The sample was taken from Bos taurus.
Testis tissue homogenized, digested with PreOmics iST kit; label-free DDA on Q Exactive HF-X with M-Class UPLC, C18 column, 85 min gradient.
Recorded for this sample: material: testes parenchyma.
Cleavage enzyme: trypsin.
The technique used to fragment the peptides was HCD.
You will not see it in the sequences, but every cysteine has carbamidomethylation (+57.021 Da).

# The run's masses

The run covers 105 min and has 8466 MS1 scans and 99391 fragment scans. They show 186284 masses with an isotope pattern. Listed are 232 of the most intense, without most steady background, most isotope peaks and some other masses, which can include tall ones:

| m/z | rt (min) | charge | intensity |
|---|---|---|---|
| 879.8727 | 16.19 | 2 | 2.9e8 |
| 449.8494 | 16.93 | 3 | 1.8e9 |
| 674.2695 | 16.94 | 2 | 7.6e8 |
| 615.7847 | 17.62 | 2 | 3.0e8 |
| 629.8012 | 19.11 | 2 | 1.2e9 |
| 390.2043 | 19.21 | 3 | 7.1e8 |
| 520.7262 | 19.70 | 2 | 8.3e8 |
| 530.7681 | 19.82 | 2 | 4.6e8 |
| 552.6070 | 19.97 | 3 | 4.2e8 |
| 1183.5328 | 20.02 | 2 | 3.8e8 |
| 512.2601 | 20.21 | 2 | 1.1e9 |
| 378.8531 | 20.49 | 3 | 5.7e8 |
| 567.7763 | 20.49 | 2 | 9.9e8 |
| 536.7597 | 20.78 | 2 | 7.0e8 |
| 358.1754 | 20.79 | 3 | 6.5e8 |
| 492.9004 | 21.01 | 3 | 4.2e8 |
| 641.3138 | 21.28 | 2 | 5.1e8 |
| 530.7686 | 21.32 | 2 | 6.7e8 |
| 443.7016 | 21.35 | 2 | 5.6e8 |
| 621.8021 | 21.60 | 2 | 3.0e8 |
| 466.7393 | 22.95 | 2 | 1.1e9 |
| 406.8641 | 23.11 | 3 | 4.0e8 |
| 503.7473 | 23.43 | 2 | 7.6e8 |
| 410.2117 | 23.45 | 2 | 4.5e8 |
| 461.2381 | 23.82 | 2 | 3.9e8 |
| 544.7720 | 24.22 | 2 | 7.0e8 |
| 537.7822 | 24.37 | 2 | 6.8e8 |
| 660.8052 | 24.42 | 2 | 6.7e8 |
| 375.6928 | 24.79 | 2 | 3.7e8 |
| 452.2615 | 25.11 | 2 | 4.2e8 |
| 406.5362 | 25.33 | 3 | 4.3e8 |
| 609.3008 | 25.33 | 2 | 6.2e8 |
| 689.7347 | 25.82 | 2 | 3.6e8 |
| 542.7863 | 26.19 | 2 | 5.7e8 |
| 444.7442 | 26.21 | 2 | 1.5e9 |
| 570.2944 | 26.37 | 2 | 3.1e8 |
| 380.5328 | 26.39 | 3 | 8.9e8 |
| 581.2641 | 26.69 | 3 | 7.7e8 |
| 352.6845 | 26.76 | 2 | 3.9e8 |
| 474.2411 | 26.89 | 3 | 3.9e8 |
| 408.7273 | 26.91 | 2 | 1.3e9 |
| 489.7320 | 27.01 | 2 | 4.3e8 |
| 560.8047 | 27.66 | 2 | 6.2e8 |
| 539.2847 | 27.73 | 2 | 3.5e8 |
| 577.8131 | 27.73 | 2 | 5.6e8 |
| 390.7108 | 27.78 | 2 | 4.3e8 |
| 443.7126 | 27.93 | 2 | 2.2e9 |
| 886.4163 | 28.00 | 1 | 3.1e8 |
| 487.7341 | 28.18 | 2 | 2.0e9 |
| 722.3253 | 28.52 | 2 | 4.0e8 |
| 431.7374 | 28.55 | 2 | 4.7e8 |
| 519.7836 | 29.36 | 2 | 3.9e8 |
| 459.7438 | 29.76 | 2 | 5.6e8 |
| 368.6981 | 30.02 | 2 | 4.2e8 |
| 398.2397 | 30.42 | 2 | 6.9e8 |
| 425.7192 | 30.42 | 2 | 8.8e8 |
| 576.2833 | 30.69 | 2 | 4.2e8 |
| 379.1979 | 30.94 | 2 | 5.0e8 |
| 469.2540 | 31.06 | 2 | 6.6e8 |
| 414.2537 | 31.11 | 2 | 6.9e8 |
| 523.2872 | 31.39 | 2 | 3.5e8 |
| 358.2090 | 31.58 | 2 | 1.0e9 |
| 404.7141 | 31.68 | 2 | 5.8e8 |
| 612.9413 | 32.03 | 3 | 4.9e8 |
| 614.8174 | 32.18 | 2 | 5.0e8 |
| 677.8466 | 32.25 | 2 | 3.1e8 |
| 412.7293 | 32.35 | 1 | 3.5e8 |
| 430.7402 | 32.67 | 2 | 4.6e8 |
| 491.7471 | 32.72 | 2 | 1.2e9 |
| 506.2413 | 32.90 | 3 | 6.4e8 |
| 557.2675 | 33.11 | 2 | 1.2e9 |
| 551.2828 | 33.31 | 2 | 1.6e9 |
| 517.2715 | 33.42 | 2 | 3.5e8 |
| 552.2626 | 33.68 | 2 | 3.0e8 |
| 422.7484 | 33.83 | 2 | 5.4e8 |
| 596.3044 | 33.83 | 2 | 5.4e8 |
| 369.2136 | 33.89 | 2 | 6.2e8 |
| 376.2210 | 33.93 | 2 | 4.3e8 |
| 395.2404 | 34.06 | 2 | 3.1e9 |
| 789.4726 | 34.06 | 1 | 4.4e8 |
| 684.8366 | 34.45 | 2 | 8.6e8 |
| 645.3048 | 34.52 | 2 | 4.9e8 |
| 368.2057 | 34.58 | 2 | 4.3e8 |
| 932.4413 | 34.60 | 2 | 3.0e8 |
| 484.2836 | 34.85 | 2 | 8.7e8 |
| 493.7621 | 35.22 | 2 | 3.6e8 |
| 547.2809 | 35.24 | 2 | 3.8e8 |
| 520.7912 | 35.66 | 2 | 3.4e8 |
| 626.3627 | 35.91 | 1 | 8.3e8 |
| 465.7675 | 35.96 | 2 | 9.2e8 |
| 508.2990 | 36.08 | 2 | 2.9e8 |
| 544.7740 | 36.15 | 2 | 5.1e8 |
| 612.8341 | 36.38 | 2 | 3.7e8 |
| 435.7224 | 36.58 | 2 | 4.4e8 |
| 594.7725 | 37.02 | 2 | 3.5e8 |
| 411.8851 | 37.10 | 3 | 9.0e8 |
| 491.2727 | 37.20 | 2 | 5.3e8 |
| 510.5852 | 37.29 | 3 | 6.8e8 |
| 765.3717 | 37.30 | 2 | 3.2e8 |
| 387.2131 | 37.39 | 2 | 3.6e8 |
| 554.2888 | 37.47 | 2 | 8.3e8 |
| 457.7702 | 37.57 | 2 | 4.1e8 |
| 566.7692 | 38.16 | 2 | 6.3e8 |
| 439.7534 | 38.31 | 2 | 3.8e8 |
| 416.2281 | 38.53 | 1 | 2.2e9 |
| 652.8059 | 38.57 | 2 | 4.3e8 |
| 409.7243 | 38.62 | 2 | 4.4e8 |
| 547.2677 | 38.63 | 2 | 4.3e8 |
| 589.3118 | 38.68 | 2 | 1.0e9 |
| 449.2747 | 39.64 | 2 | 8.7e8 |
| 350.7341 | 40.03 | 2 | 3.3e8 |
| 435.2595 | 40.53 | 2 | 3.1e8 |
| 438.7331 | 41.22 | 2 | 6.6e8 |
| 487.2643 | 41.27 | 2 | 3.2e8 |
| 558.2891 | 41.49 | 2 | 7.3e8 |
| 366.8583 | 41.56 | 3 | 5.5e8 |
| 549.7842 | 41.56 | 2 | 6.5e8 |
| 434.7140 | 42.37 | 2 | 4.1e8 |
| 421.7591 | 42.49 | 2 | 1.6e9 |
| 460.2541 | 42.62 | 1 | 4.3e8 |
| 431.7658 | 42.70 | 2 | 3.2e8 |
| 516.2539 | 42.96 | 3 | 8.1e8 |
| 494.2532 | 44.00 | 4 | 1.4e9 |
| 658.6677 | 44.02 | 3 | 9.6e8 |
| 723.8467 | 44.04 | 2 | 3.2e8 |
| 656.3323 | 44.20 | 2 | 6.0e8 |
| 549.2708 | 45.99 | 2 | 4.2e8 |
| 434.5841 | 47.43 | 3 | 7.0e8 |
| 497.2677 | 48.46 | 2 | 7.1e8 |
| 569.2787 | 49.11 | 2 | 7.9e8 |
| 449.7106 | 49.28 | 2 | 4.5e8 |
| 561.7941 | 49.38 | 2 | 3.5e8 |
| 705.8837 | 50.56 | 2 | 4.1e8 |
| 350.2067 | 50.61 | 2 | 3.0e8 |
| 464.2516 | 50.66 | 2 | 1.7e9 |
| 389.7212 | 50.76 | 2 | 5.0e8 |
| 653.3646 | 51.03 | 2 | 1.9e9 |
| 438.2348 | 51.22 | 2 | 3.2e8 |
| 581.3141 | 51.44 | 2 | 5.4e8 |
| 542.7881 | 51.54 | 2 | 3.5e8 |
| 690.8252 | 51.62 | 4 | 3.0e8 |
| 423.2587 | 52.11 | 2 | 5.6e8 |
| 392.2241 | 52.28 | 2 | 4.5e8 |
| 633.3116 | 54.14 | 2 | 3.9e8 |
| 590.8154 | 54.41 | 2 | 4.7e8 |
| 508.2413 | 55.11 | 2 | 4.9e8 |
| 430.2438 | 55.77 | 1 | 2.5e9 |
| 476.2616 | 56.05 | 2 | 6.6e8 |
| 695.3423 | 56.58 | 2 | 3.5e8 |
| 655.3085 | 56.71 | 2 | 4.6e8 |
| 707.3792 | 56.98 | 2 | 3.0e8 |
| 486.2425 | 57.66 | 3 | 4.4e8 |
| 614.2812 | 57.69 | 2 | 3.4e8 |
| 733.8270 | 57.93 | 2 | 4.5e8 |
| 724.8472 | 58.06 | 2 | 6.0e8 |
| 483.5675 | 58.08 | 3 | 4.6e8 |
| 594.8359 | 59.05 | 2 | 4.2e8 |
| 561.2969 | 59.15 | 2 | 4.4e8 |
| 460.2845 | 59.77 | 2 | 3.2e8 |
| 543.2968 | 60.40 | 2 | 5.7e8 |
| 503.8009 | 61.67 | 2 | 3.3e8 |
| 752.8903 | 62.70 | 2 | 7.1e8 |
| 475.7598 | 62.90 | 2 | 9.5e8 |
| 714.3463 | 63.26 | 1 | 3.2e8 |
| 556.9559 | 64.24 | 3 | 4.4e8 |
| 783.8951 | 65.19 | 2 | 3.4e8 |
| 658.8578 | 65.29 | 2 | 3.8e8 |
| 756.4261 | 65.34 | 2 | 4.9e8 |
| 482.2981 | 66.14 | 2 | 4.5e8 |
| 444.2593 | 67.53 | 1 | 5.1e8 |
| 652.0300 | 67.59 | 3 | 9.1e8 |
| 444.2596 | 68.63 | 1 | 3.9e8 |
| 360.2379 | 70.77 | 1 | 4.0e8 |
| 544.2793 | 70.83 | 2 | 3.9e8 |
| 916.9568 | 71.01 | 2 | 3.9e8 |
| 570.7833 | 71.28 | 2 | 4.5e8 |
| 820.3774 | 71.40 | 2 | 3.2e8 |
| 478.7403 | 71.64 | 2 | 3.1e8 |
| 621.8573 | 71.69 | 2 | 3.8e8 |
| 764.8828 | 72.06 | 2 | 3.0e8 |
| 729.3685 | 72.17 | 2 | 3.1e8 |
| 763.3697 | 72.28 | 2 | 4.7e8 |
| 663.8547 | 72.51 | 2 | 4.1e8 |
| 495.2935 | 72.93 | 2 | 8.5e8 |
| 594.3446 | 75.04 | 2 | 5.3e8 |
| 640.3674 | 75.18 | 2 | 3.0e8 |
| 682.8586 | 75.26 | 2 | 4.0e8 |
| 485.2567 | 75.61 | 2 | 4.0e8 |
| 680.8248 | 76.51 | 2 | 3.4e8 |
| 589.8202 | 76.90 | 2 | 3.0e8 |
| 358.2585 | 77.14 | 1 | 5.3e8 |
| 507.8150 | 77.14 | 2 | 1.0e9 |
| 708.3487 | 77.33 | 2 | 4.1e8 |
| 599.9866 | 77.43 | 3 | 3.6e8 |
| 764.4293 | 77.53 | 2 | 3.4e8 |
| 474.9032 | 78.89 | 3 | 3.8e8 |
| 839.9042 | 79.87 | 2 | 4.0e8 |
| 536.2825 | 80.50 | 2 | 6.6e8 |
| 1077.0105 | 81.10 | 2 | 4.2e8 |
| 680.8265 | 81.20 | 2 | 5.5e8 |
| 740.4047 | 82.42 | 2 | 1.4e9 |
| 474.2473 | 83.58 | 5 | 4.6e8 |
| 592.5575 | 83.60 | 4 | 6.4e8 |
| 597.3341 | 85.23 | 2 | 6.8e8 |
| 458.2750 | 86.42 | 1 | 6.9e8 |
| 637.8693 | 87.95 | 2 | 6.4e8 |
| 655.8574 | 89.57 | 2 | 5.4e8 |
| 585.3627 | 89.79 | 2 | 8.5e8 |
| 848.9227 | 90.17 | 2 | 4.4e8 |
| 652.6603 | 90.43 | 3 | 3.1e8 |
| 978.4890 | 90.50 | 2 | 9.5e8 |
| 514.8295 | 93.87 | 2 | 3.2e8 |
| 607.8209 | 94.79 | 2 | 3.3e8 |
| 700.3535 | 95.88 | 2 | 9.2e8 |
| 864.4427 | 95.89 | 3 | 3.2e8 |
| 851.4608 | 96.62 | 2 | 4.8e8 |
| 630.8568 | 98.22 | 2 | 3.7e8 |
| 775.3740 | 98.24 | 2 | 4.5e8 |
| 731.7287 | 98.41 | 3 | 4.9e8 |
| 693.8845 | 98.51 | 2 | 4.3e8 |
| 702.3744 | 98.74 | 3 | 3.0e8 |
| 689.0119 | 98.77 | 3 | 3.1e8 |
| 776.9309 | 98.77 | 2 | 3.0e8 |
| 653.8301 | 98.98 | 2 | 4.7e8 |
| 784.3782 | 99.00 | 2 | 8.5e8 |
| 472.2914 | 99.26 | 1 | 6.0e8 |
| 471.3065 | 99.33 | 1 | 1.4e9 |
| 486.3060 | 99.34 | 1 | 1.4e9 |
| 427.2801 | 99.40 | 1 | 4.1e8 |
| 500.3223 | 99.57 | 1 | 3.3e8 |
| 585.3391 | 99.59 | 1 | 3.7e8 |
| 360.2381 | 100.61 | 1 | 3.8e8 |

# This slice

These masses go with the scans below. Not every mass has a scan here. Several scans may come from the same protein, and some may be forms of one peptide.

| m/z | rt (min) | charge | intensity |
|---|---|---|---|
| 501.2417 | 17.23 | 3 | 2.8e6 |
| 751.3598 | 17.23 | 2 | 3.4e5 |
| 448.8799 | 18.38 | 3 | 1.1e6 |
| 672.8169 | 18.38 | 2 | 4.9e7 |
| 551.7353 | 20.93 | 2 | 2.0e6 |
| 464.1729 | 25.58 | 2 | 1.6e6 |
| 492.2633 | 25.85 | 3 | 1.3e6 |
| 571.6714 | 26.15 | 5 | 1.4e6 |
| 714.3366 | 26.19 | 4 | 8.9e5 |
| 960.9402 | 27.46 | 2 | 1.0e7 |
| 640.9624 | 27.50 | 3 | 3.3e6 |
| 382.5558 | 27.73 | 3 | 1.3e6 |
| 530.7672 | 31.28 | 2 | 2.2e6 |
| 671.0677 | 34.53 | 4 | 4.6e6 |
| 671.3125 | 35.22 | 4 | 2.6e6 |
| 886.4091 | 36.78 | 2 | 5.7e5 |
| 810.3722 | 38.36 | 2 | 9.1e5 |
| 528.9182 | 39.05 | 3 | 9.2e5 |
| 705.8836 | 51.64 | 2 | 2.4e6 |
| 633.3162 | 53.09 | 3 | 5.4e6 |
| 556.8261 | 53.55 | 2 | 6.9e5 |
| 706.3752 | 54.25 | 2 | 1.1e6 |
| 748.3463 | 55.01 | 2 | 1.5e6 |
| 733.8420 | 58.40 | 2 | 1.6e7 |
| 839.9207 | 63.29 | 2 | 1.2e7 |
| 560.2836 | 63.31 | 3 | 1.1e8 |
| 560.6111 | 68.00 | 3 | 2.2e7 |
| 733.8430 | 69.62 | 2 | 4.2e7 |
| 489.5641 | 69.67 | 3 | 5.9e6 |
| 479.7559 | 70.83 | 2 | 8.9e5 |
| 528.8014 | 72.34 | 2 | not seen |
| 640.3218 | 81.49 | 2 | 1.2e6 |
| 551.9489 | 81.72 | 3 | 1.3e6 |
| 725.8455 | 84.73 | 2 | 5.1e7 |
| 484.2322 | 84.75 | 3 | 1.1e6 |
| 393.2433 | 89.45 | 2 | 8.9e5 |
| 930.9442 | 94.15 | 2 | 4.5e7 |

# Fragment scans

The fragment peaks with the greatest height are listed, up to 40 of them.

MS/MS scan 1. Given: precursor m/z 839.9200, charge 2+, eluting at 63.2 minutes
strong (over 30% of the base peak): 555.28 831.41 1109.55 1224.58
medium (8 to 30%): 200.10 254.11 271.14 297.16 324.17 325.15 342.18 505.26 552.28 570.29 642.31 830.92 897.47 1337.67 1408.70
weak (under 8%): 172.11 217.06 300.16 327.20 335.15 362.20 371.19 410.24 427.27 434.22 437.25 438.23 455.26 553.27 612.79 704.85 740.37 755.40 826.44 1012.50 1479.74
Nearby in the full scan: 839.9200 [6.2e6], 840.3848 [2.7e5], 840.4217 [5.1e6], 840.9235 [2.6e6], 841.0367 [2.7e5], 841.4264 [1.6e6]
Candidate: QAAAIDPDAALHAVCR (confident)
Protein: Superoxide dismutase [Cu-Zn] (SOD3, A0AAA9TFG3)
Peaks accounted for: 335.15 -> y2+; 434.22 -> y3+; 505.26 -> y4+; 642.31 -> y5+; 755.40 -> y6+; 826.44 -> y7+; 897.47 -> y8+; 1012.50 -> y9+; 1109.55 -> y10+; 555.28 -> y10++; 1224.58 -> y11+; 612.79 -> y11++; 1337.67 -> y12+; 1408.70 -> y13+; 704.85 -> y13++; 1479.74 -> y14+; 740.37 -> y14++; 200.10 -> b2+; 271.14 -> b3+; 342.18 -> b4+; 455.26 -> b5+; 570.29 -> b6+; 254.11 -> b3-NH3+; 324.17 -> b4-H2O+; 325.15 -> b4-NH3+; 437.25 -> b5-H2O+; 438.23 -> b5-NH3+; 552.28 -> b6-H2O+; 172.11 -> a2+; 427.27 -> a5+; 830.92 -> prec-H2O++; 831.41 -> prec-NH3++; 300.16 -> internal-AID; 327.20 -> internal-AAAI; 371.19 -> internal-AAID

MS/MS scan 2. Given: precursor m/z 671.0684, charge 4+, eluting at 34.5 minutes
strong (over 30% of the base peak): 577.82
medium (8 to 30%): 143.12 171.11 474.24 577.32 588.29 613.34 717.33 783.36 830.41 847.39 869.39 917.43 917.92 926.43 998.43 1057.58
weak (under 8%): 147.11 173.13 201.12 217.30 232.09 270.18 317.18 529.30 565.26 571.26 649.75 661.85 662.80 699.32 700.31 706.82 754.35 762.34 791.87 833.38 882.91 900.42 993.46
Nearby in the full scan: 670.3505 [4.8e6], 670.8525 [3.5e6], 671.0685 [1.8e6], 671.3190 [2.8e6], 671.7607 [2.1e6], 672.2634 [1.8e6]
Candidate: AVVVHAGEDDMGRGGNQASLENGNAGR (fairly confident)
Protein: Superoxide dismutase [Cu-Zn] (SOD3, A0AAA9TFG3)
Peaks accounted for: 474.24 -> y5+; 588.29 -> y6+; 717.33 -> y7+; 830.41 -> y8+; 171.11 -> b2+; 270.18 -> b3+; 993.46 -> b10+; 783.36 -> b16++; 847.39 -> b17++; 565.26 -> b17+++; 882.91 -> b18++; 926.43 -> b19++; 571.26 -> y6-NH3+; 699.32 -> y7-H2O+; 700.31 -> y7-NH3+; 900.42 -> y9-NH3+; 917.92 -> b19-NH3++; 143.12 -> a2+; 173.13 -> internal-SL-CO; 201.12 -> internal-SL

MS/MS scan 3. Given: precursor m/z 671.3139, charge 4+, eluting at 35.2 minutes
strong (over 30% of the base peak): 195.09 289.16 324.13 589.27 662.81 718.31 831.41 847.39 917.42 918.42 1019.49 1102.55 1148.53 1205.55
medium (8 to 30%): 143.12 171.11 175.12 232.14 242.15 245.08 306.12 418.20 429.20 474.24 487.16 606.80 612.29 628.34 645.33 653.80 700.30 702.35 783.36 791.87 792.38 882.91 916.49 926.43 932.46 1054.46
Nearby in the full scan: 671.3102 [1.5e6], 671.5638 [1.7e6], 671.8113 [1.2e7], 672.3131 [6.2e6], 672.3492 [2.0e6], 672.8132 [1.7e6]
Against scan 2, this peptide measures about 0.98 Da heavier. Shared peaks include scan 2's b2+, b16++, b17++, b18++, b19++ and y5+. Moved by the same mass: that scan's y6+ to 589.27, y7+ to 718.31, y8+ to 831.41.
Candidate: AVVVHAGEDDMGRGGNQASLEN[Deamidated]GNAGR (fairly confident)
Protein: Superoxide dismutase [Cu-Zn] (SOD3, A0AAA9TFG3)
Peaks accounted for: 175.12 -> y1+; 232.14 -> y2+; 474.24 -> y5+; 589.27 -> y6+; 718.31 -> y7+; 831.41 -> y8+; 918.42 -> y9+; 171.11 -> b2+; 783.36 -> b16++; 847.39 -> b17++; 882.91 -> b18++; 926.43 -> b19++; 700.30 -> y7-H2O+; 917.42 -> b19-H2O++; 143.12 -> a2+

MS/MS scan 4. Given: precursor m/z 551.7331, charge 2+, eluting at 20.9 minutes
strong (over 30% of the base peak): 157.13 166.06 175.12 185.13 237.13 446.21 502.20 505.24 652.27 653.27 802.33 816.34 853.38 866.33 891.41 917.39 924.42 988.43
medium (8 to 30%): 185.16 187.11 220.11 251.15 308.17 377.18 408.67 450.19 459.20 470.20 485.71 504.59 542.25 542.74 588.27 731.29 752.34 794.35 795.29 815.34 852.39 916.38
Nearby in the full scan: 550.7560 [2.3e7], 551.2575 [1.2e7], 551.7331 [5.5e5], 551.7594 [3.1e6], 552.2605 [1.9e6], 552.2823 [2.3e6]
Candidate: VHAGEDDM[Oxidation]GR (leaning)
Protein: Superoxide dismutase [Cu-Zn] (SOD3, A0AAA9TFG3), if the peptide is right
Peaks accounted for: 175.12 -> y1+; 795.29 -> y7+; 866.33 -> y8+; 502.20 -> y9++; 237.13 -> b2+; 308.17 -> b3+; 731.29 -> y7-CH4SO+; 802.33 -> y8-CH4SO+; 470.20 -> y9-CH4SO++

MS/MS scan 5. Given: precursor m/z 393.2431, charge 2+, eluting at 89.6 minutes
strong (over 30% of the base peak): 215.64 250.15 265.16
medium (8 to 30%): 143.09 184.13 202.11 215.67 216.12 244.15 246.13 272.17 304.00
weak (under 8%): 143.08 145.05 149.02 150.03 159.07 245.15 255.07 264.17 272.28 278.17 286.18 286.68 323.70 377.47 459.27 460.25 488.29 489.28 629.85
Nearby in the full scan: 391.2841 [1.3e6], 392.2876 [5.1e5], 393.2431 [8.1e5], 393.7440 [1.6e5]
Candidate: no reliable match

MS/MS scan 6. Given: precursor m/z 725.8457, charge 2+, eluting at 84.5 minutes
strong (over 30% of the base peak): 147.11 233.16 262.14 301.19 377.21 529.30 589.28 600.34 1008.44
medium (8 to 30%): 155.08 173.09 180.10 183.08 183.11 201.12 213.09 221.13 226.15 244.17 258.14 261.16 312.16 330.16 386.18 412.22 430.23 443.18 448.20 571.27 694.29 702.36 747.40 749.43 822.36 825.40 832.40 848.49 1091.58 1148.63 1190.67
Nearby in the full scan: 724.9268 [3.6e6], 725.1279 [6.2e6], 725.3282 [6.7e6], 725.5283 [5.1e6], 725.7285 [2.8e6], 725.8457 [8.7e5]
Candidate: VTEIWQEMMQR (fairly confident)
Protein: Superoxide dismutase [Cu-Zn] (SOD3, A0AAA9TFG3)
Peaks accounted for: 694.29 -> y5+; 822.36 -> y6+; 1008.44 -> y7+; 201.12 -> b2+; 330.16 -> b3+; 183.11 -> b2-H2O+; 312.16 -> b3-H2O+

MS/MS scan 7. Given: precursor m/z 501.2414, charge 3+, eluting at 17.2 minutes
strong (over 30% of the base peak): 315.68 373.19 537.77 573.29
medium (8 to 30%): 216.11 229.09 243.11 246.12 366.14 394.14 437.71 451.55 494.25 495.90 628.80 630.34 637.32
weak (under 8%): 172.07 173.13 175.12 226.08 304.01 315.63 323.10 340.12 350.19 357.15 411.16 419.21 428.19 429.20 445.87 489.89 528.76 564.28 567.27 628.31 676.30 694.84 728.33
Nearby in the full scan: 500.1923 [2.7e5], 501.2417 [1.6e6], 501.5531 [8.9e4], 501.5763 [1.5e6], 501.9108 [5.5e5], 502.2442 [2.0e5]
Candidate: GGNQASLEN[Deamidated]GNAGRR (confident)
Protein: Superoxide dismutase [Cu-Zn] (SOD3, A0AAA9TFG3)
Peaks accounted for: 175.12 -> y1+; 630.34 -> y6+; 315.68 -> y6++; 373.19 -> y7++; 437.71 -> y8++; 494.25 -> y9++; 537.77 -> y10++; 573.29 -> y11++; 637.32 -> y12++; 229.09 -> b3+; 357.15 -> b4+; 428.19 -> b5+; 628.31 -> b7+; 429.20 -> y8-NH3++; 528.76 -> y10-H2O++; 564.28 -> y11-H2O++; 628.80 -> y12-NH3++; 340.12 -> b4-NH3+; 411.16 -> b5-NH3+; 172.07 -> internal-GN; 243.11 -> internal-NQ

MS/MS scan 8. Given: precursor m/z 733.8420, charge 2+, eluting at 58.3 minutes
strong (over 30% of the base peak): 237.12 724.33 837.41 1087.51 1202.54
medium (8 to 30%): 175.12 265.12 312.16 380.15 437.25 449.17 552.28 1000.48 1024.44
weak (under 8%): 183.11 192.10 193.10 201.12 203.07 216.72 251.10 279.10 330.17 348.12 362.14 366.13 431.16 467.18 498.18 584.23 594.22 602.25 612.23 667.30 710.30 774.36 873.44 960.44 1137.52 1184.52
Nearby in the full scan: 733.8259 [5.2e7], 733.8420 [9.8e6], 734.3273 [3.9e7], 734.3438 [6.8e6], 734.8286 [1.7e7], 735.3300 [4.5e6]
Against scan 6, this peptide measures about 15.99 Da heavier. Shared peaks include scan 6's b2+ and b3+. Shifted by that mass: scan 6's y5+ to 710.30, y7+ to 1024.44.
Candidate: VTEIWQEM[Oxidation]MQR (tentative) or VTEIWQEMM[Oxidation]QR (tentative)
Protein: Superoxide dismutase [Cu-Zn] (SOD3, A0AAA9TFG3)
Peaks accounted for (best match): 175.12 -> y1+; 710.30 -> y5+; 1024.44 -> y7+; 1137.52 -> y8+; 201.12 -> b2+; 330.17 -> b3+; 774.36 -> y6-CH4SO+; 960.44 -> y7-CH4SO+; 183.11 -> b2-H2O+; 312.16 -> b3-H2O+
Probably co-isolated: TYDSYLGDDYVR [z=2] - 265.12 -> b2+; 380.15 -> b3+; 437.25 -> y3+; 467.18 -> b4+; 552.28 -> y4+; 667.30 -> y5+; 724.33 -> y6+; 837.41 -> y7+; 1000.48 -> y8+; 1087.51 -> y9+; 1202.54 -> y10+

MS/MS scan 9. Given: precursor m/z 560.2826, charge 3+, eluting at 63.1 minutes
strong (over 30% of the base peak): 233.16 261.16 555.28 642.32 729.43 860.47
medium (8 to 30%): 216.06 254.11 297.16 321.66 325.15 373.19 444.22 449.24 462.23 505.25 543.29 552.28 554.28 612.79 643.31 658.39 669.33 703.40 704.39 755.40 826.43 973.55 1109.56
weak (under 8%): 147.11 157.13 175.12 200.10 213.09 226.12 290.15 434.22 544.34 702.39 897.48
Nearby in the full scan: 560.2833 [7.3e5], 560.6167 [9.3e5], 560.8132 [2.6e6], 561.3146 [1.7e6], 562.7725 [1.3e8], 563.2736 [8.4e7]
Same neutral mass as scan 1, in a different charge state and at about the same time. Shared peaks include scan 1's y4+, y5+, y6+, y7+, y8+, y10+, y10++ and y11++.
Candidate: QAAAIDPDAALHAVCR (confident)
Protein: Superoxide dismutase [Cu-Zn] (SOD3, A0AAA9TFG3)
Peaks accounted for: 175.12 -> y1+; 434.22 -> y3+; 505.25 -> y4+; 642.32 -> y5+; 321.66 -> y5++; 755.40 -> y6+; 826.43 -> y7+; 897.48 -> y8+; 449.24 -> y8++; 1109.56 -> y10+; 555.28 -> y10++; 612.79 -> y11++; 669.33 -> y12++; 200.10 -> b2+; 254.11 -> b3-NH3+; 325.15 -> b4-NH3+; 552.28 -> b6-H2O+; 554.28 -> prec-H2O+++

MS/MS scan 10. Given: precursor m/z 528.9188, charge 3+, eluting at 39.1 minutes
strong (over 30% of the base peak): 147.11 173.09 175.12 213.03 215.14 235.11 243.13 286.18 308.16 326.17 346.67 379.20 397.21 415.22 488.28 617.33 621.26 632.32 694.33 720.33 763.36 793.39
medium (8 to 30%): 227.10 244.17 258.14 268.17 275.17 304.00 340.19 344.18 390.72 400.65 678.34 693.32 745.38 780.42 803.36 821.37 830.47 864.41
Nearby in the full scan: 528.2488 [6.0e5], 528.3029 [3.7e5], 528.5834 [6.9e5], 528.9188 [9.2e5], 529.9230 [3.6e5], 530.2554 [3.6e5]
Candidate: YGREDVTMDEIQK via the M+1 peak (confident)
Protein: ATP binding cassette subfamily B member 1 (ABCB1, A0A3Q1MB23)
Peaks accounted for: 147.11 -> y1+; 275.17 -> y2+; 632.32 -> y5+; 763.36 -> y6+; 864.41 -> y7+; 621.26 -> b5+; 720.33 -> b6+; 821.37 -> b7+; 258.14 -> y2-NH3+; 803.36 -> b7-H2O+; 793.39 -> a7+

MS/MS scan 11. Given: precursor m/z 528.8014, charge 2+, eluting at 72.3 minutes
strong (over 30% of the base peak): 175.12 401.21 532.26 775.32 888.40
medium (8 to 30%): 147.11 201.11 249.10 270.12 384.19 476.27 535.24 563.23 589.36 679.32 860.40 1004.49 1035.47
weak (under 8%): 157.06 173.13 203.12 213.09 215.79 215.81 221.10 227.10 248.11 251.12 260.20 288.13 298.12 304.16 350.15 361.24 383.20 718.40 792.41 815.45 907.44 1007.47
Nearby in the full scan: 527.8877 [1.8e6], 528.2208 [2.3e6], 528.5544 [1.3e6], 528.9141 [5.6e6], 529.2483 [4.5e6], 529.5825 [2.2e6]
Candidate: QLNVQWLR (tentative) or QLNEQRLR (doubtful)
Protein: ATP binding cassette subfamily B member 1 (ABCB1, A0A3Q1MB23), if the peptide is right
Peaks accounted for (best match): 175.12 -> y1+; 815.45 -> y6+
Probably co-isolated: EWQHPDLFMPER [z=3] - 304.16 -> y2+; 401.21 -> y3+; 532.26 -> y4+; 679.32 -> y5+; 792.41 -> y6+; 907.44 -> y7+; 1004.49 -> y8+

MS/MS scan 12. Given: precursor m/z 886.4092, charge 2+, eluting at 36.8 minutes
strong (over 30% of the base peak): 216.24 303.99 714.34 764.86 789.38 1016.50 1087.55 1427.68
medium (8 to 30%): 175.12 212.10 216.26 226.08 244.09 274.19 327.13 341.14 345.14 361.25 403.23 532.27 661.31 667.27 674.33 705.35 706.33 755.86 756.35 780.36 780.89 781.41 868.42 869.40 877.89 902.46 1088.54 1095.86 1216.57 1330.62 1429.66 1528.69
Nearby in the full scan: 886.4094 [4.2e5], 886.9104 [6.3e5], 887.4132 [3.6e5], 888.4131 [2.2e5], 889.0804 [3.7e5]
Candidate: ENTPNEANLQEEEVR (confident)
Protein: RNA binding protein, mRNA processing factor (RBPMS, A0AAA9SL39)
Peaks accounted for: 175.12 -> y1+; 274.19 -> y2+; 403.23 -> y3+; 532.27 -> y4+; 661.31 -> y5+; 789.38 -> y6+; 902.46 -> y7+; 1016.50 -> y8+; 1216.57 -> y10+; 1330.62 -> y11+; 1427.68 -> y12+; 714.34 -> y12++; 764.86 -> y13++; 244.09 -> b2+; 345.14 -> b3+; 755.86 -> y13-H2O++; 756.35 -> y13-NH3++; 226.08 -> b2-H2O+; 327.13 -> b3-H2O+; 667.27 -> b6-H2O+; 877.89 -> prec-NH3++; 212.10 -> internal-PN; 341.14 -> internal-PNE

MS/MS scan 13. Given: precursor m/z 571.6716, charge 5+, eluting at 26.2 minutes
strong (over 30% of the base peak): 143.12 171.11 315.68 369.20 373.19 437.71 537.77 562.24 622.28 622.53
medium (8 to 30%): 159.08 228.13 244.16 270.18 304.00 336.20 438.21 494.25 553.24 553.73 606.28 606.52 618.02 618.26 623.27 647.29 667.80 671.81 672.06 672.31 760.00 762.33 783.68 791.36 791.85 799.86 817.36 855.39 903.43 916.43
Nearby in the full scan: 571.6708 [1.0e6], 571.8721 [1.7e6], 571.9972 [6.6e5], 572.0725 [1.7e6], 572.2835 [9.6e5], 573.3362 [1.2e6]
Relative to scan 7, the neutral mass is about 1352.62 Da heavier. The peaks in common include scan 7's y6++, y7++, y8++, y9++ and y10++.
Candidate: AVVVHAGEDDM[Oxidation]GRGGNQASLEN[Deamidated]GNAGRR (fairly confident)
Protein: Superoxide dismutase [Cu-Zn] (SOD3, A0AAA9TFG3)
Peaks accounted for: 315.68 -> y6++; 373.19 -> y7++; 437.71 -> y8++; 494.25 -> y9++; 537.77 -> y10++; 760.00 -> y22+++; 783.68 -> y23+++; 171.11 -> b2+; 270.18 -> b3+; 791.36 -> b16++; 855.39 -> b17++; 143.12 -> a2+; 159.08 -> internal-AS; 336.20 -> internal-VVH

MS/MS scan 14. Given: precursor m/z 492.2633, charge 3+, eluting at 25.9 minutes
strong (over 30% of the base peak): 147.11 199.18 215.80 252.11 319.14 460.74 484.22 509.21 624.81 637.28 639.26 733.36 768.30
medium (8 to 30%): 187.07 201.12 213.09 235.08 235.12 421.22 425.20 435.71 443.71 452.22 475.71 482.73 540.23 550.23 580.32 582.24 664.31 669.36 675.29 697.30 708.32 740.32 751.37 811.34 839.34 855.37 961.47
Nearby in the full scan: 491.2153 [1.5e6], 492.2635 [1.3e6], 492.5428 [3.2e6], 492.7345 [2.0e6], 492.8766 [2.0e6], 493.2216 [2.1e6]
Candidate: LLSSLEWLM[Oxidation]PNR (tentative) or LRGRLTSQDWDK (doubtful)
Protein: F-box/LRR-repeat protein 6 (FBXL6, F1MTY1), if the peptide is right
Peaks accounted for (best match): 961.47 -> y7+; 624.81 -> y10++; 199.18 -> a2+

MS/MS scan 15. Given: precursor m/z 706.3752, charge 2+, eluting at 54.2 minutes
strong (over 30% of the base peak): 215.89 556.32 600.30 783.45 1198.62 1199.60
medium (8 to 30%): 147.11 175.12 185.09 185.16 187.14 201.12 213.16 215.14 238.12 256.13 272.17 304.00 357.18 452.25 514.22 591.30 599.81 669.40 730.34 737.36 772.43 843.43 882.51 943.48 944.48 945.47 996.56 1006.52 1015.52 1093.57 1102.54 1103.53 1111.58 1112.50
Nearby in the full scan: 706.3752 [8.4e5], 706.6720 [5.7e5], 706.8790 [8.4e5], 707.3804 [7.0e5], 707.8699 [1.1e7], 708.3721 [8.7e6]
Candidate: VLPSATLEAEQ[Deamidated]PR (fairly confident)
Protein: Superoxide dismutase [Cu-Zn] (SOD3, A0AAA9TFG3)
Peaks accounted for: 175.12 -> y1+; 272.17 -> y2+; 730.34 -> y6+; 843.43 -> y7+; 944.48 -> y8+; 1015.52 -> y9+; 1102.54 -> y10+; 1199.60 -> y11+; 600.30 -> y11++; 213.16 -> b2+; 591.30 -> y11-H2O++; 185.16 -> a2+; 185.09 -> internal-PS; 187.14 -> internal-TL-CO; 215.14 -> internal-TL; 238.12 -> internal-PSA-H2O; 256.13 -> internal-PSA; 357.18 -> internal-PSAT

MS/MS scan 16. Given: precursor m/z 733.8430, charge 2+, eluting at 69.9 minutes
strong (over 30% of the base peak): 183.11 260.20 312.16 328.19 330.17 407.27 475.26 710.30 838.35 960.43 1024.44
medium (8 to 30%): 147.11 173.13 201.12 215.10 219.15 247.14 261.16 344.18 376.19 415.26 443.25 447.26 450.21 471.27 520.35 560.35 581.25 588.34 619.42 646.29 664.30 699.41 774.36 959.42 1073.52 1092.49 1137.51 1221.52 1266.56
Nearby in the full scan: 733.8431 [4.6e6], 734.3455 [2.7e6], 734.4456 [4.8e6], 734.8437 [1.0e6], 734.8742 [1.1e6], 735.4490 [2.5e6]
Against scan 6, this peptide measures about 15.99 Da heavier. Recurring here: that scan's b2+ and b3+. Moved by the same mass: scan 6's y5+ to 710.30, y6+ to 838.35, y7+ to 1024.44.
Candidate: VTEIWQEMM[Oxidation]QR (fairly confident) or VTEIWQEM[Oxidation]MQR (doubtful)
Protein: Superoxide dismutase [Cu-Zn] (SOD3, A0AAA9TFG3)
Peaks accounted for (best match): 450.21 -> y3+; 581.25 -> y4+; 710.30 -> y5+; 838.35 -> y6+; 1024.44 -> y7+; 1137.51 -> y8+; 1266.56 -> y9+; 201.12 -> b2+; 330.17 -> b3+; 443.25 -> b4+; 646.29 -> y5-CH4SO+; 774.36 -> y6-CH4SO+; 960.43 -> y7-CH4SO+; 1073.52 -> y8-CH4SO+; 183.11 -> b2-H2O+; 312.16 -> b3-H2O+; 173.13 -> a2+; 415.26 -> a4+; 344.18 -> internal-TEI

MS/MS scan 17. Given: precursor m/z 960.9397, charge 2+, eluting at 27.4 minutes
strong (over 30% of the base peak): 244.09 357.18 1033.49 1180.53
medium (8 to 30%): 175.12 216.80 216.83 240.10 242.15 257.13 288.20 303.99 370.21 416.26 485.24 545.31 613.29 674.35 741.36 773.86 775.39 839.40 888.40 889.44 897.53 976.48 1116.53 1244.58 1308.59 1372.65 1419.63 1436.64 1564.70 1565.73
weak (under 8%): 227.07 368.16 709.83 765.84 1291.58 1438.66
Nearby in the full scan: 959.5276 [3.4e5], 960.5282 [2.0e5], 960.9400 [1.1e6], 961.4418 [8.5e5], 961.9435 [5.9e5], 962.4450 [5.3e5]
Candidate: DQIQQQM[Oxidation]GSNTEEQIR (confident)
Protein: Superoxide dismutase [Cu-Zn] (SOD3, A0AAA9TFG3)
Peaks accounted for: 175.12 -> y1+; 288.20 -> y2+; 416.26 -> y3+; 545.31 -> y4+; 674.35 -> y5+; 775.39 -> y6+; 889.44 -> y7+; 976.48 -> y8+; 1033.49 -> y9+; 1180.53 -> y10+; 1308.59 -> y11+; 1436.64 -> y12+; 1564.70 -> y13+; 839.40 -> y14++; 244.09 -> b2+; 357.18 -> b3+; 485.24 -> b4+; 613.29 -> b5+; 741.36 -> b6+; 888.40 -> b7+; 1116.53 -> y10-CH4SO+; 1244.58 -> y11-CH4SO+; 1291.58 -> y11-NH3+; 1372.65 -> y12-CH4SO+; 1419.63 -> y12-NH3+; 709.83 -> y12-H2O++; 773.86 -> y13-H2O++; 227.07 -> b2-NH3+; 242.15 -> internal-QI; 257.13 -> internal-QQ; 370.21 -> internal-QIQ

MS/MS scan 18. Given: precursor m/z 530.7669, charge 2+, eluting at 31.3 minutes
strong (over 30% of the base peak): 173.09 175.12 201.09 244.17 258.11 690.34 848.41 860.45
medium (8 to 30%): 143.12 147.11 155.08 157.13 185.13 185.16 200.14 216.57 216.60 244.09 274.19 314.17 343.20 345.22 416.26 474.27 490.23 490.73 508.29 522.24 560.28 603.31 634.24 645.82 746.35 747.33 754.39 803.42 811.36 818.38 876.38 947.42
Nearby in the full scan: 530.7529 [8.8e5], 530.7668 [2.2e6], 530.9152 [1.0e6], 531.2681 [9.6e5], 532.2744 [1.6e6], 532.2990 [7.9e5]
Candidate: AEGLSEAEVR (confident)
Protein: WD repeat-containing protein 81 (WDR81, A0A3S5ZPK5)
Peaks accounted for: 175.12 -> y1+; 274.19 -> y2+; 474.27 -> y4+; 603.31 -> y5+; 690.34 -> y6+; 860.45 -> y8+; 201.09 -> b2+; 258.11 -> b3+; 173.09 -> a2+
Probably co-isolated: IAELCDDPK [z=2] - 147.11 -> y1+; 185.13 -> b2+; 244.17 -> y2+; 314.17 -> b3+; 747.33 -> y6+; 876.38 -> y7+; 947.42 -> y8+

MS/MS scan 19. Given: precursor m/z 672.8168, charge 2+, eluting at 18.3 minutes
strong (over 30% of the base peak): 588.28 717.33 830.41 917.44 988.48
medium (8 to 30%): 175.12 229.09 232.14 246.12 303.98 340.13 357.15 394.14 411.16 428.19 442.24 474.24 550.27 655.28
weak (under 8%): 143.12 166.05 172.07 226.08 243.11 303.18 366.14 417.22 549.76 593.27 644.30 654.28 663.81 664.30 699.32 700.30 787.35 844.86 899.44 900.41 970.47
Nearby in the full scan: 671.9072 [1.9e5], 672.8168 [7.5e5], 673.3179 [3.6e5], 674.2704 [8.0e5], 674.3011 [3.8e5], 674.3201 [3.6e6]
Relative to scan 2, this peptide measures about 1336.63 Da lighter. Recurring here: scan 2's y5+, y6+, y7+ and y8+.
Candidate: GGNQASLENGNAGR (confident)
Protein: Superoxide dismutase [Cu-Zn] (SOD3, A0AAA9TFG3)
Peaks accounted for: 175.12 -> y1+; 232.14 -> y2+; 303.18 -> y3+; 417.22 -> y4+; 474.24 -> y5+; 588.28 -> y6+; 717.33 -> y7+; 830.41 -> y8+; 917.44 -> y9+; 988.48 -> y10+; 644.30 -> y13++; 229.09 -> b3+; 357.15 -> b4+; 428.19 -> b5+; 699.32 -> y7-H2O+; 700.30 -> y7-NH3+; 899.44 -> y9-H2O+; 900.41 -> y9-NH3+; 970.47 -> y10-H2O+; 549.76 -> y11-H2O++; 550.27 -> y11-NH3++; 340.13 -> b4-NH3+; 411.16 -> b5-NH3+; 663.81 -> prec-H2O++; 172.07 -> internal-GN; 243.11 -> internal-NQ

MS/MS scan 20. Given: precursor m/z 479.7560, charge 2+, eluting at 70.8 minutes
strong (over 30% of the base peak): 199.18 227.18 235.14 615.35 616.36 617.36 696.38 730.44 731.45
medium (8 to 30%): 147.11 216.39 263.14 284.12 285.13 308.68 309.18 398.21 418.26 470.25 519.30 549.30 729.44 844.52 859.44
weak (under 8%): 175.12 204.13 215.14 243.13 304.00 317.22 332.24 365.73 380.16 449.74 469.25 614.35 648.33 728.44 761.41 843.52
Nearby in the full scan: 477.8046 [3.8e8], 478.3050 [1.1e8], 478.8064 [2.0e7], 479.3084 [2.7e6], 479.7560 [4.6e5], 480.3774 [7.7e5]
Candidate: VYFMTLGK (confident)
Protein: Nik related kinase (A0A3Q1LI24)
Peaks accounted for: 147.11 -> y1+; 204.13 -> y2+; 317.22 -> y3+; 418.26 -> y4+; 549.30 -> y5+; 696.38 -> y6+; 859.44 -> y7+; 263.14 -> b2+; 235.14 -> a2+

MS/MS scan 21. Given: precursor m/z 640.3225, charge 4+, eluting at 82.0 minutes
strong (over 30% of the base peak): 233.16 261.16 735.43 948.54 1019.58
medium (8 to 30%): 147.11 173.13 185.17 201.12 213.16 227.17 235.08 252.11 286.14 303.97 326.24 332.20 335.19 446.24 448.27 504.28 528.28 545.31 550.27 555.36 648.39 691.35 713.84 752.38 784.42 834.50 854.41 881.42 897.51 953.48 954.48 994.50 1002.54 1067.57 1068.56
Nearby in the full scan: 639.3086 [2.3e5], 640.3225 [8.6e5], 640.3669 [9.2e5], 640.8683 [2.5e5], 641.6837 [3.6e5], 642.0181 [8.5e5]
Candidate: NHLNAEPQHFTHYAIYDFIVK via the M+1 peak (fairly confident)
Protein: Netrin-4 (NTN4, A0AAF6DLX2)
Peaks accounted for: 147.11 -> y1+; 784.42 -> y6+; 897.51 -> y7+; 252.11 -> b2+; 550.27 -> b5+; 235.08 -> b2-NH3+

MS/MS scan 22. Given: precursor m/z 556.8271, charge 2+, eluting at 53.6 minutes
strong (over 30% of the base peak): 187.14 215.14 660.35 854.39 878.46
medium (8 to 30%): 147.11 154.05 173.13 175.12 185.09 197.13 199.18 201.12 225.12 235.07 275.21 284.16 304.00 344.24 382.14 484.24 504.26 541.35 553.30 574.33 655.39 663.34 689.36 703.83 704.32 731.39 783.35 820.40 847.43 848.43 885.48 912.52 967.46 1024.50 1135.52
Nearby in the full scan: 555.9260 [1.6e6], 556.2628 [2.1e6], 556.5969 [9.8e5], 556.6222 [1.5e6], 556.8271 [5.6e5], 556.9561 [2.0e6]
Candidate: LSSGLNPGLVR (fairly confident)
Protein: WD repeat-containing protein 81 (WDR81, A0A3S5ZPK5)
Peaks accounted for: 175.12 -> y1+; 541.35 -> y5+; 655.39 -> y6+; 912.52 -> y9+; 201.12 -> b2+; 173.13 -> a2+

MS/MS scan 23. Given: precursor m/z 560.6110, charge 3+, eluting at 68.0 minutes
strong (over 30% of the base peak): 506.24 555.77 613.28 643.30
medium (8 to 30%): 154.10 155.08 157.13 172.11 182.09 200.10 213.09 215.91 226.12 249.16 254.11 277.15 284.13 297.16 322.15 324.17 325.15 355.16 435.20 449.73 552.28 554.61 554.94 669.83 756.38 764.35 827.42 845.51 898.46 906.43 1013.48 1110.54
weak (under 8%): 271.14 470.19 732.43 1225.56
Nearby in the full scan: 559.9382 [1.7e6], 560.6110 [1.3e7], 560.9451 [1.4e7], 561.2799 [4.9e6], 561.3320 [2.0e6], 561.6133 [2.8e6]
Candidate: no peptide assigned

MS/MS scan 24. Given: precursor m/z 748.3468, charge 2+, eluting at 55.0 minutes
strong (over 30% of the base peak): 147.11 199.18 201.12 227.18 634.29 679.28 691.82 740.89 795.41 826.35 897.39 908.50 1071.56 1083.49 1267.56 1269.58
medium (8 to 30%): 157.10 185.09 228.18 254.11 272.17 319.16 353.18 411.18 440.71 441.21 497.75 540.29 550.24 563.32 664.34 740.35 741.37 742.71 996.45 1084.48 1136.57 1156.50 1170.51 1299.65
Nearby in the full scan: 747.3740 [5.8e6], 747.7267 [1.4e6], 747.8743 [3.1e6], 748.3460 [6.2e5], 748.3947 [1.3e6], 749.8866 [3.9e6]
Candidate: DIPSSVAFECSQR (confident)
Protein: Nik related kinase (A0A3Q1LI24)
Peaks accounted for: 550.24 -> y4+; 679.28 -> y5+; 826.35 -> y6+; 897.39 -> y7+; 996.45 -> y8+; 1083.49 -> y9+; 1170.51 -> y10+; 1267.56 -> y11+; 634.29 -> y11++; 201.12 -> a2+

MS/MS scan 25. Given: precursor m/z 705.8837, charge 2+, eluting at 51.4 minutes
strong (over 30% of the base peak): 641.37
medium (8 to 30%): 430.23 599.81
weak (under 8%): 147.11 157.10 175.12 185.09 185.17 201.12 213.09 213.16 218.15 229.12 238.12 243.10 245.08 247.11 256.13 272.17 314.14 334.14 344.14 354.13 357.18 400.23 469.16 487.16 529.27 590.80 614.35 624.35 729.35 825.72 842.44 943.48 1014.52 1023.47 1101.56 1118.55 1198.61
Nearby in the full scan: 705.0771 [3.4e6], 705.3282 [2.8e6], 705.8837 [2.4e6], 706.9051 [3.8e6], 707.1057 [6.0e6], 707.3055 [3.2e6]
Compared with scan 15, this peptide measures about 0.98 Da lighter. The peaks in common include scan 15's b2+, y1+ and y2+. Shifted by that mass: scan 15's y6+ to 729.35, y7+ to 842.44, y8+ to 943.48, y9+ to 1014.52, y10+ to 1101.56.
Candidate: VLPSATLEAEQPR (confident)
Protein: Superoxide dismutase [Cu-Zn] (SOD3, A0AAA9TFG3)
Peaks accounted for: 175.12 -> y1+; 272.17 -> y2+; 400.23 -> y3+; 529.27 -> y4+; 729.35 -> y6+; 842.44 -> y7+; 943.48 -> y8+; 1014.52 -> y9+; 1101.56 -> y10+; 1198.61 -> y11+; 599.81 -> y11++; 213.16 -> b2+; 590.80 -> y11-H2O++; 185.17 -> a2+; 238.12 -> internal-PSA-H2O; 256.13 -> internal-PSA; 357.18 -> internal-PSAT

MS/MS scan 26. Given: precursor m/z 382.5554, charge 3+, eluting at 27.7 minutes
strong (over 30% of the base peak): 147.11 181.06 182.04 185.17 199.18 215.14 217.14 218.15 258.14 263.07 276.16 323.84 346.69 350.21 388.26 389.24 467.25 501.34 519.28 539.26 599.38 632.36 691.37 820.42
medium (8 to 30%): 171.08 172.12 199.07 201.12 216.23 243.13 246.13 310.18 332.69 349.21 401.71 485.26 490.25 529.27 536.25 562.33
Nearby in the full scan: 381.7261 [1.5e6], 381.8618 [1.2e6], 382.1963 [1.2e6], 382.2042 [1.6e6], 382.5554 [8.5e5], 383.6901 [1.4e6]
Candidate: VLLEESTARK (confident)
Protein: Ubiquitin-like protein 4A (UBL4A, Q3SZ34)
Peaks accounted for: 147.11 -> y1+; 562.33 -> y5+; 691.37 -> y6+; 820.42 -> y7+; 467.25 -> y8++; 401.71 -> y7-H2O++; 185.17 -> a2+; 485.26 -> internal-LLEE

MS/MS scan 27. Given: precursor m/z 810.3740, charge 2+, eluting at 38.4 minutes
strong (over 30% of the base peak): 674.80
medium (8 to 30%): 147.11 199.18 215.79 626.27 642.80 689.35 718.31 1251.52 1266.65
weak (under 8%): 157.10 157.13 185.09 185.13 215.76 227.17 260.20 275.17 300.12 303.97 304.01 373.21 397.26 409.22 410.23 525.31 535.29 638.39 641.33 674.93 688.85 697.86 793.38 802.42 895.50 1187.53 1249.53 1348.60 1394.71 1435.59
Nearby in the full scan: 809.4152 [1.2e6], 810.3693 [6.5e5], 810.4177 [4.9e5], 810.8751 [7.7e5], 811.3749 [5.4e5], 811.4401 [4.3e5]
Candidate: ALSPPNDM[Oxidation]ENPYGAK (fairly confident)
Protein: Netrin-4 (NTN4, A0AAF6DLX2)
Peaks accounted for: 147.11 -> y1+; 275.17 -> y3+; 535.29 -> y5+; 1251.52 -> y11+; 626.27 -> y11++; 1348.60 -> y12+; 674.80 -> y12++; 718.31 -> y13++; 185.13 -> b2+; 1187.53 -> y11-CH4SO+; 642.80 -> y12-CH4SO++; 157.13 -> a2+; 157.10 -> internal-SP-CO; 185.09 -> internal-SP

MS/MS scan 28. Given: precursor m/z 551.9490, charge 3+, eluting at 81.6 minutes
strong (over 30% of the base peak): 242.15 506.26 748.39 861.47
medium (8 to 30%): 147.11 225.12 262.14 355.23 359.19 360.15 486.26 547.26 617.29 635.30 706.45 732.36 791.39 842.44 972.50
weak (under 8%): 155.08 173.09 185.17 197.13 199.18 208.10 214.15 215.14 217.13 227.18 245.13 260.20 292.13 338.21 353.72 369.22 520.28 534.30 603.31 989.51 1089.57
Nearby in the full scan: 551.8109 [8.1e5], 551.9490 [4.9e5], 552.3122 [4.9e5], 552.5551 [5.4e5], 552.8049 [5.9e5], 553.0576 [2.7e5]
Candidate: EANIHPFIEMLPDK (fairly confident)
Protein: ATP binding cassette subfamily B member 1 (ABCB1, A0A3Q1MB23)
Peaks accounted for: 147.11 -> y1+; 262.14 -> y2+; 359.19 -> y3+; 603.31 -> y5+; 732.36 -> y6+; 1089.57 -> y9+; 547.26 -> b5-H2O+; 791.39 -> b7-H2O+; 173.09 -> a2+
Probably co-isolated: LQLLEPFDK [z=2] - 242.15 -> b2+; 355.23 -> b3+; 506.26 -> y4+; 635.30 -> y5+; 748.39 -> y6+; 861.47 -> y7+

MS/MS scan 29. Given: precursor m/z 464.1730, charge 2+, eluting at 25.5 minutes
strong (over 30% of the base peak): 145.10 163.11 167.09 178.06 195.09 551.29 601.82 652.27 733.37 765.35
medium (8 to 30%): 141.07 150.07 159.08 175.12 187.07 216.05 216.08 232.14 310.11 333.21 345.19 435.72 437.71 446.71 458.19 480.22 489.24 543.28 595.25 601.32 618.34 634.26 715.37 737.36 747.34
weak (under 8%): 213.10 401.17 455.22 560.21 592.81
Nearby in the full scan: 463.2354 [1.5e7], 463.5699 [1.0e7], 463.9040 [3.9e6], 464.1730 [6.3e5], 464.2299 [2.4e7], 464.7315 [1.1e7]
Candidate: unidentified

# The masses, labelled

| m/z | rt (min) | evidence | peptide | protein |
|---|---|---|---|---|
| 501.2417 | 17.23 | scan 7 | GGNQASLEN[Deamidated]GNAGRR | SOD3 |
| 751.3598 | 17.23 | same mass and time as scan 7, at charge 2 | GGNQASLEN[Deamidated]GNAGRR | SOD3 |
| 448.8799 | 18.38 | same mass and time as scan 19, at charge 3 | GGNQASLENGNAGR | SOD3 |
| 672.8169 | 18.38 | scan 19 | GGNQASLENGNAGR | SOD3 |
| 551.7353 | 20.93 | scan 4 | VHAGEDDM[Oxidation]GR (uncertain) | SOD3, if the peptide is right |
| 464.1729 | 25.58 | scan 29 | unlabelled | - |
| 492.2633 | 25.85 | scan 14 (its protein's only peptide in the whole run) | LLSSLEWLM[Oxidation]PNR (uncertain) | FBXL6, if the peptide is right (rests on one peptide) |
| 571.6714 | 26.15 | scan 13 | AVVVHAGEDDM[Oxidation]GRGGNQASLEN[Deamidated]GNAGRR | SOD3 |
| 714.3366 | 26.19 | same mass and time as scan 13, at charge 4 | AVVVHAGEDDM[Oxidation]GRGGNQASLEN[Deamidated]GNAGRR | SOD3 |
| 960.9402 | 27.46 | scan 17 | DQIQQQM[Oxidation]GSNTEEQIR | SOD3 |
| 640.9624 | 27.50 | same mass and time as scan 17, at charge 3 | DQIQQQM[Oxidation]GSNTEEQIR | SOD3 |
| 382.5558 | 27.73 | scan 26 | VLLEESTARK | UBL4A |
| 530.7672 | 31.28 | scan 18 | AEGLSEAEVR | WDR81 |
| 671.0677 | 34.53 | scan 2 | AVVVHAGEDDMGRGGNQASLENGNAGR | SOD3 |
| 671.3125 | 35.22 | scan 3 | AVVVHAGEDDMGRGGNQASLEN[Deamidated]GNAGR | SOD3 |
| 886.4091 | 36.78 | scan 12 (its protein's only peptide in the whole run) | ENTPNEANLQEEEVR | RBPMS (rests on one peptide) |
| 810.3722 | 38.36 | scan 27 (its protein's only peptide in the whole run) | ALSPPNDM[Oxidation]ENPYGAK | NTN4 (rests on one peptide) |
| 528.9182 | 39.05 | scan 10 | YGREDVTMDEIQK via the M+1 peak | ABCB1 |
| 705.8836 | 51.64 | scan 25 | VLPSATLEAEQPR | SOD3 |
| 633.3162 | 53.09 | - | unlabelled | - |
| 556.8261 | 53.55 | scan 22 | LSSGLNPGLVR | WDR81 |
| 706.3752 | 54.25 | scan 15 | VLPSATLEAEQ[Deamidated]PR | SOD3 |
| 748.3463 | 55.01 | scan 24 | DIPSSVAFECSQR | Nik related kinase (A0A3Q1LI24) |
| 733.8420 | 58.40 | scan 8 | VTEIWQEM[Oxidation]MQR (site uncertain) | SOD3 |
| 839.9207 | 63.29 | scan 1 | QAAAIDPDAALHAVCR | SOD3 |
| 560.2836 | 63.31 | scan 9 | QAAAIDPDAALHAVCR | SOD3 |
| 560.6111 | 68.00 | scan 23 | unlabelled | - |
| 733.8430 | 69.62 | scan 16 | VTEIWQEMM[Oxidation]QR (site uncertain) | SOD3 |
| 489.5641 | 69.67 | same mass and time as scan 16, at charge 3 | VTEIWQEMM[Oxidation]QR (site uncertain) | SOD3 |
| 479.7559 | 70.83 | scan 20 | VYFMTLGK | Nik related kinase (A0A3Q1LI24) |
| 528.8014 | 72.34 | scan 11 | QLNVQWLR (uncertain) | ABCB1, if the peptide is right |
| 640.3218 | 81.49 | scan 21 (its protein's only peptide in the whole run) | NHLNAEPQHFTHYAIYDFIVK via the M+1 peak | NTN4 (rests on one peptide) |
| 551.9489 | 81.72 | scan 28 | EANIHPFIEMLPDK | ABCB1 |
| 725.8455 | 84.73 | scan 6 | VTEIWQEMMQR | SOD3 |
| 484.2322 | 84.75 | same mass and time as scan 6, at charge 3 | VTEIWQEMMQR | SOD3 |
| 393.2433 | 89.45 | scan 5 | unlabelled | - |
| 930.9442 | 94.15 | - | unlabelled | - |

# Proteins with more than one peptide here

- Scans 1, 2, 3, 6, 7, 8, 9, 13, 15, 16, 17, 19 and 25: 8 peptides of Superoxide dismutase [Cu-Zn] (SOD3, A0AAA9TFG3). These scans cover residues 76-91, 97-136 and 236-263 of its 299 residues. Scan 4 may belong here too.
- Scans 10 and 28: 2 peptides of ATP binding cassette subfamily B member 1 (ABCB1, A0A3Q1MB23). These scans cover residues 498-510 and 1133-1146 of its 1267 residues. Scan 11 may belong here too.
- Scans 18 and 22: 2 peptides of WD repeat-containing protein 81 (WDR81, A0A3S5ZPK5). These scans cover residues 79-88 and 1787-1797 of its 1948 residues.
- Scans 20 and 24: 2 peptides of Nik related kinase (A0A3Q1LI24). These scans cover residues 82-94 and 148-155 of its 165 residues.
- Scans 21 and 27: 2 peptides of Netrin-4 (NTN4, A0AAF6DLX2). These scans cover residues 200-214 and 239-259 of its 632 residues.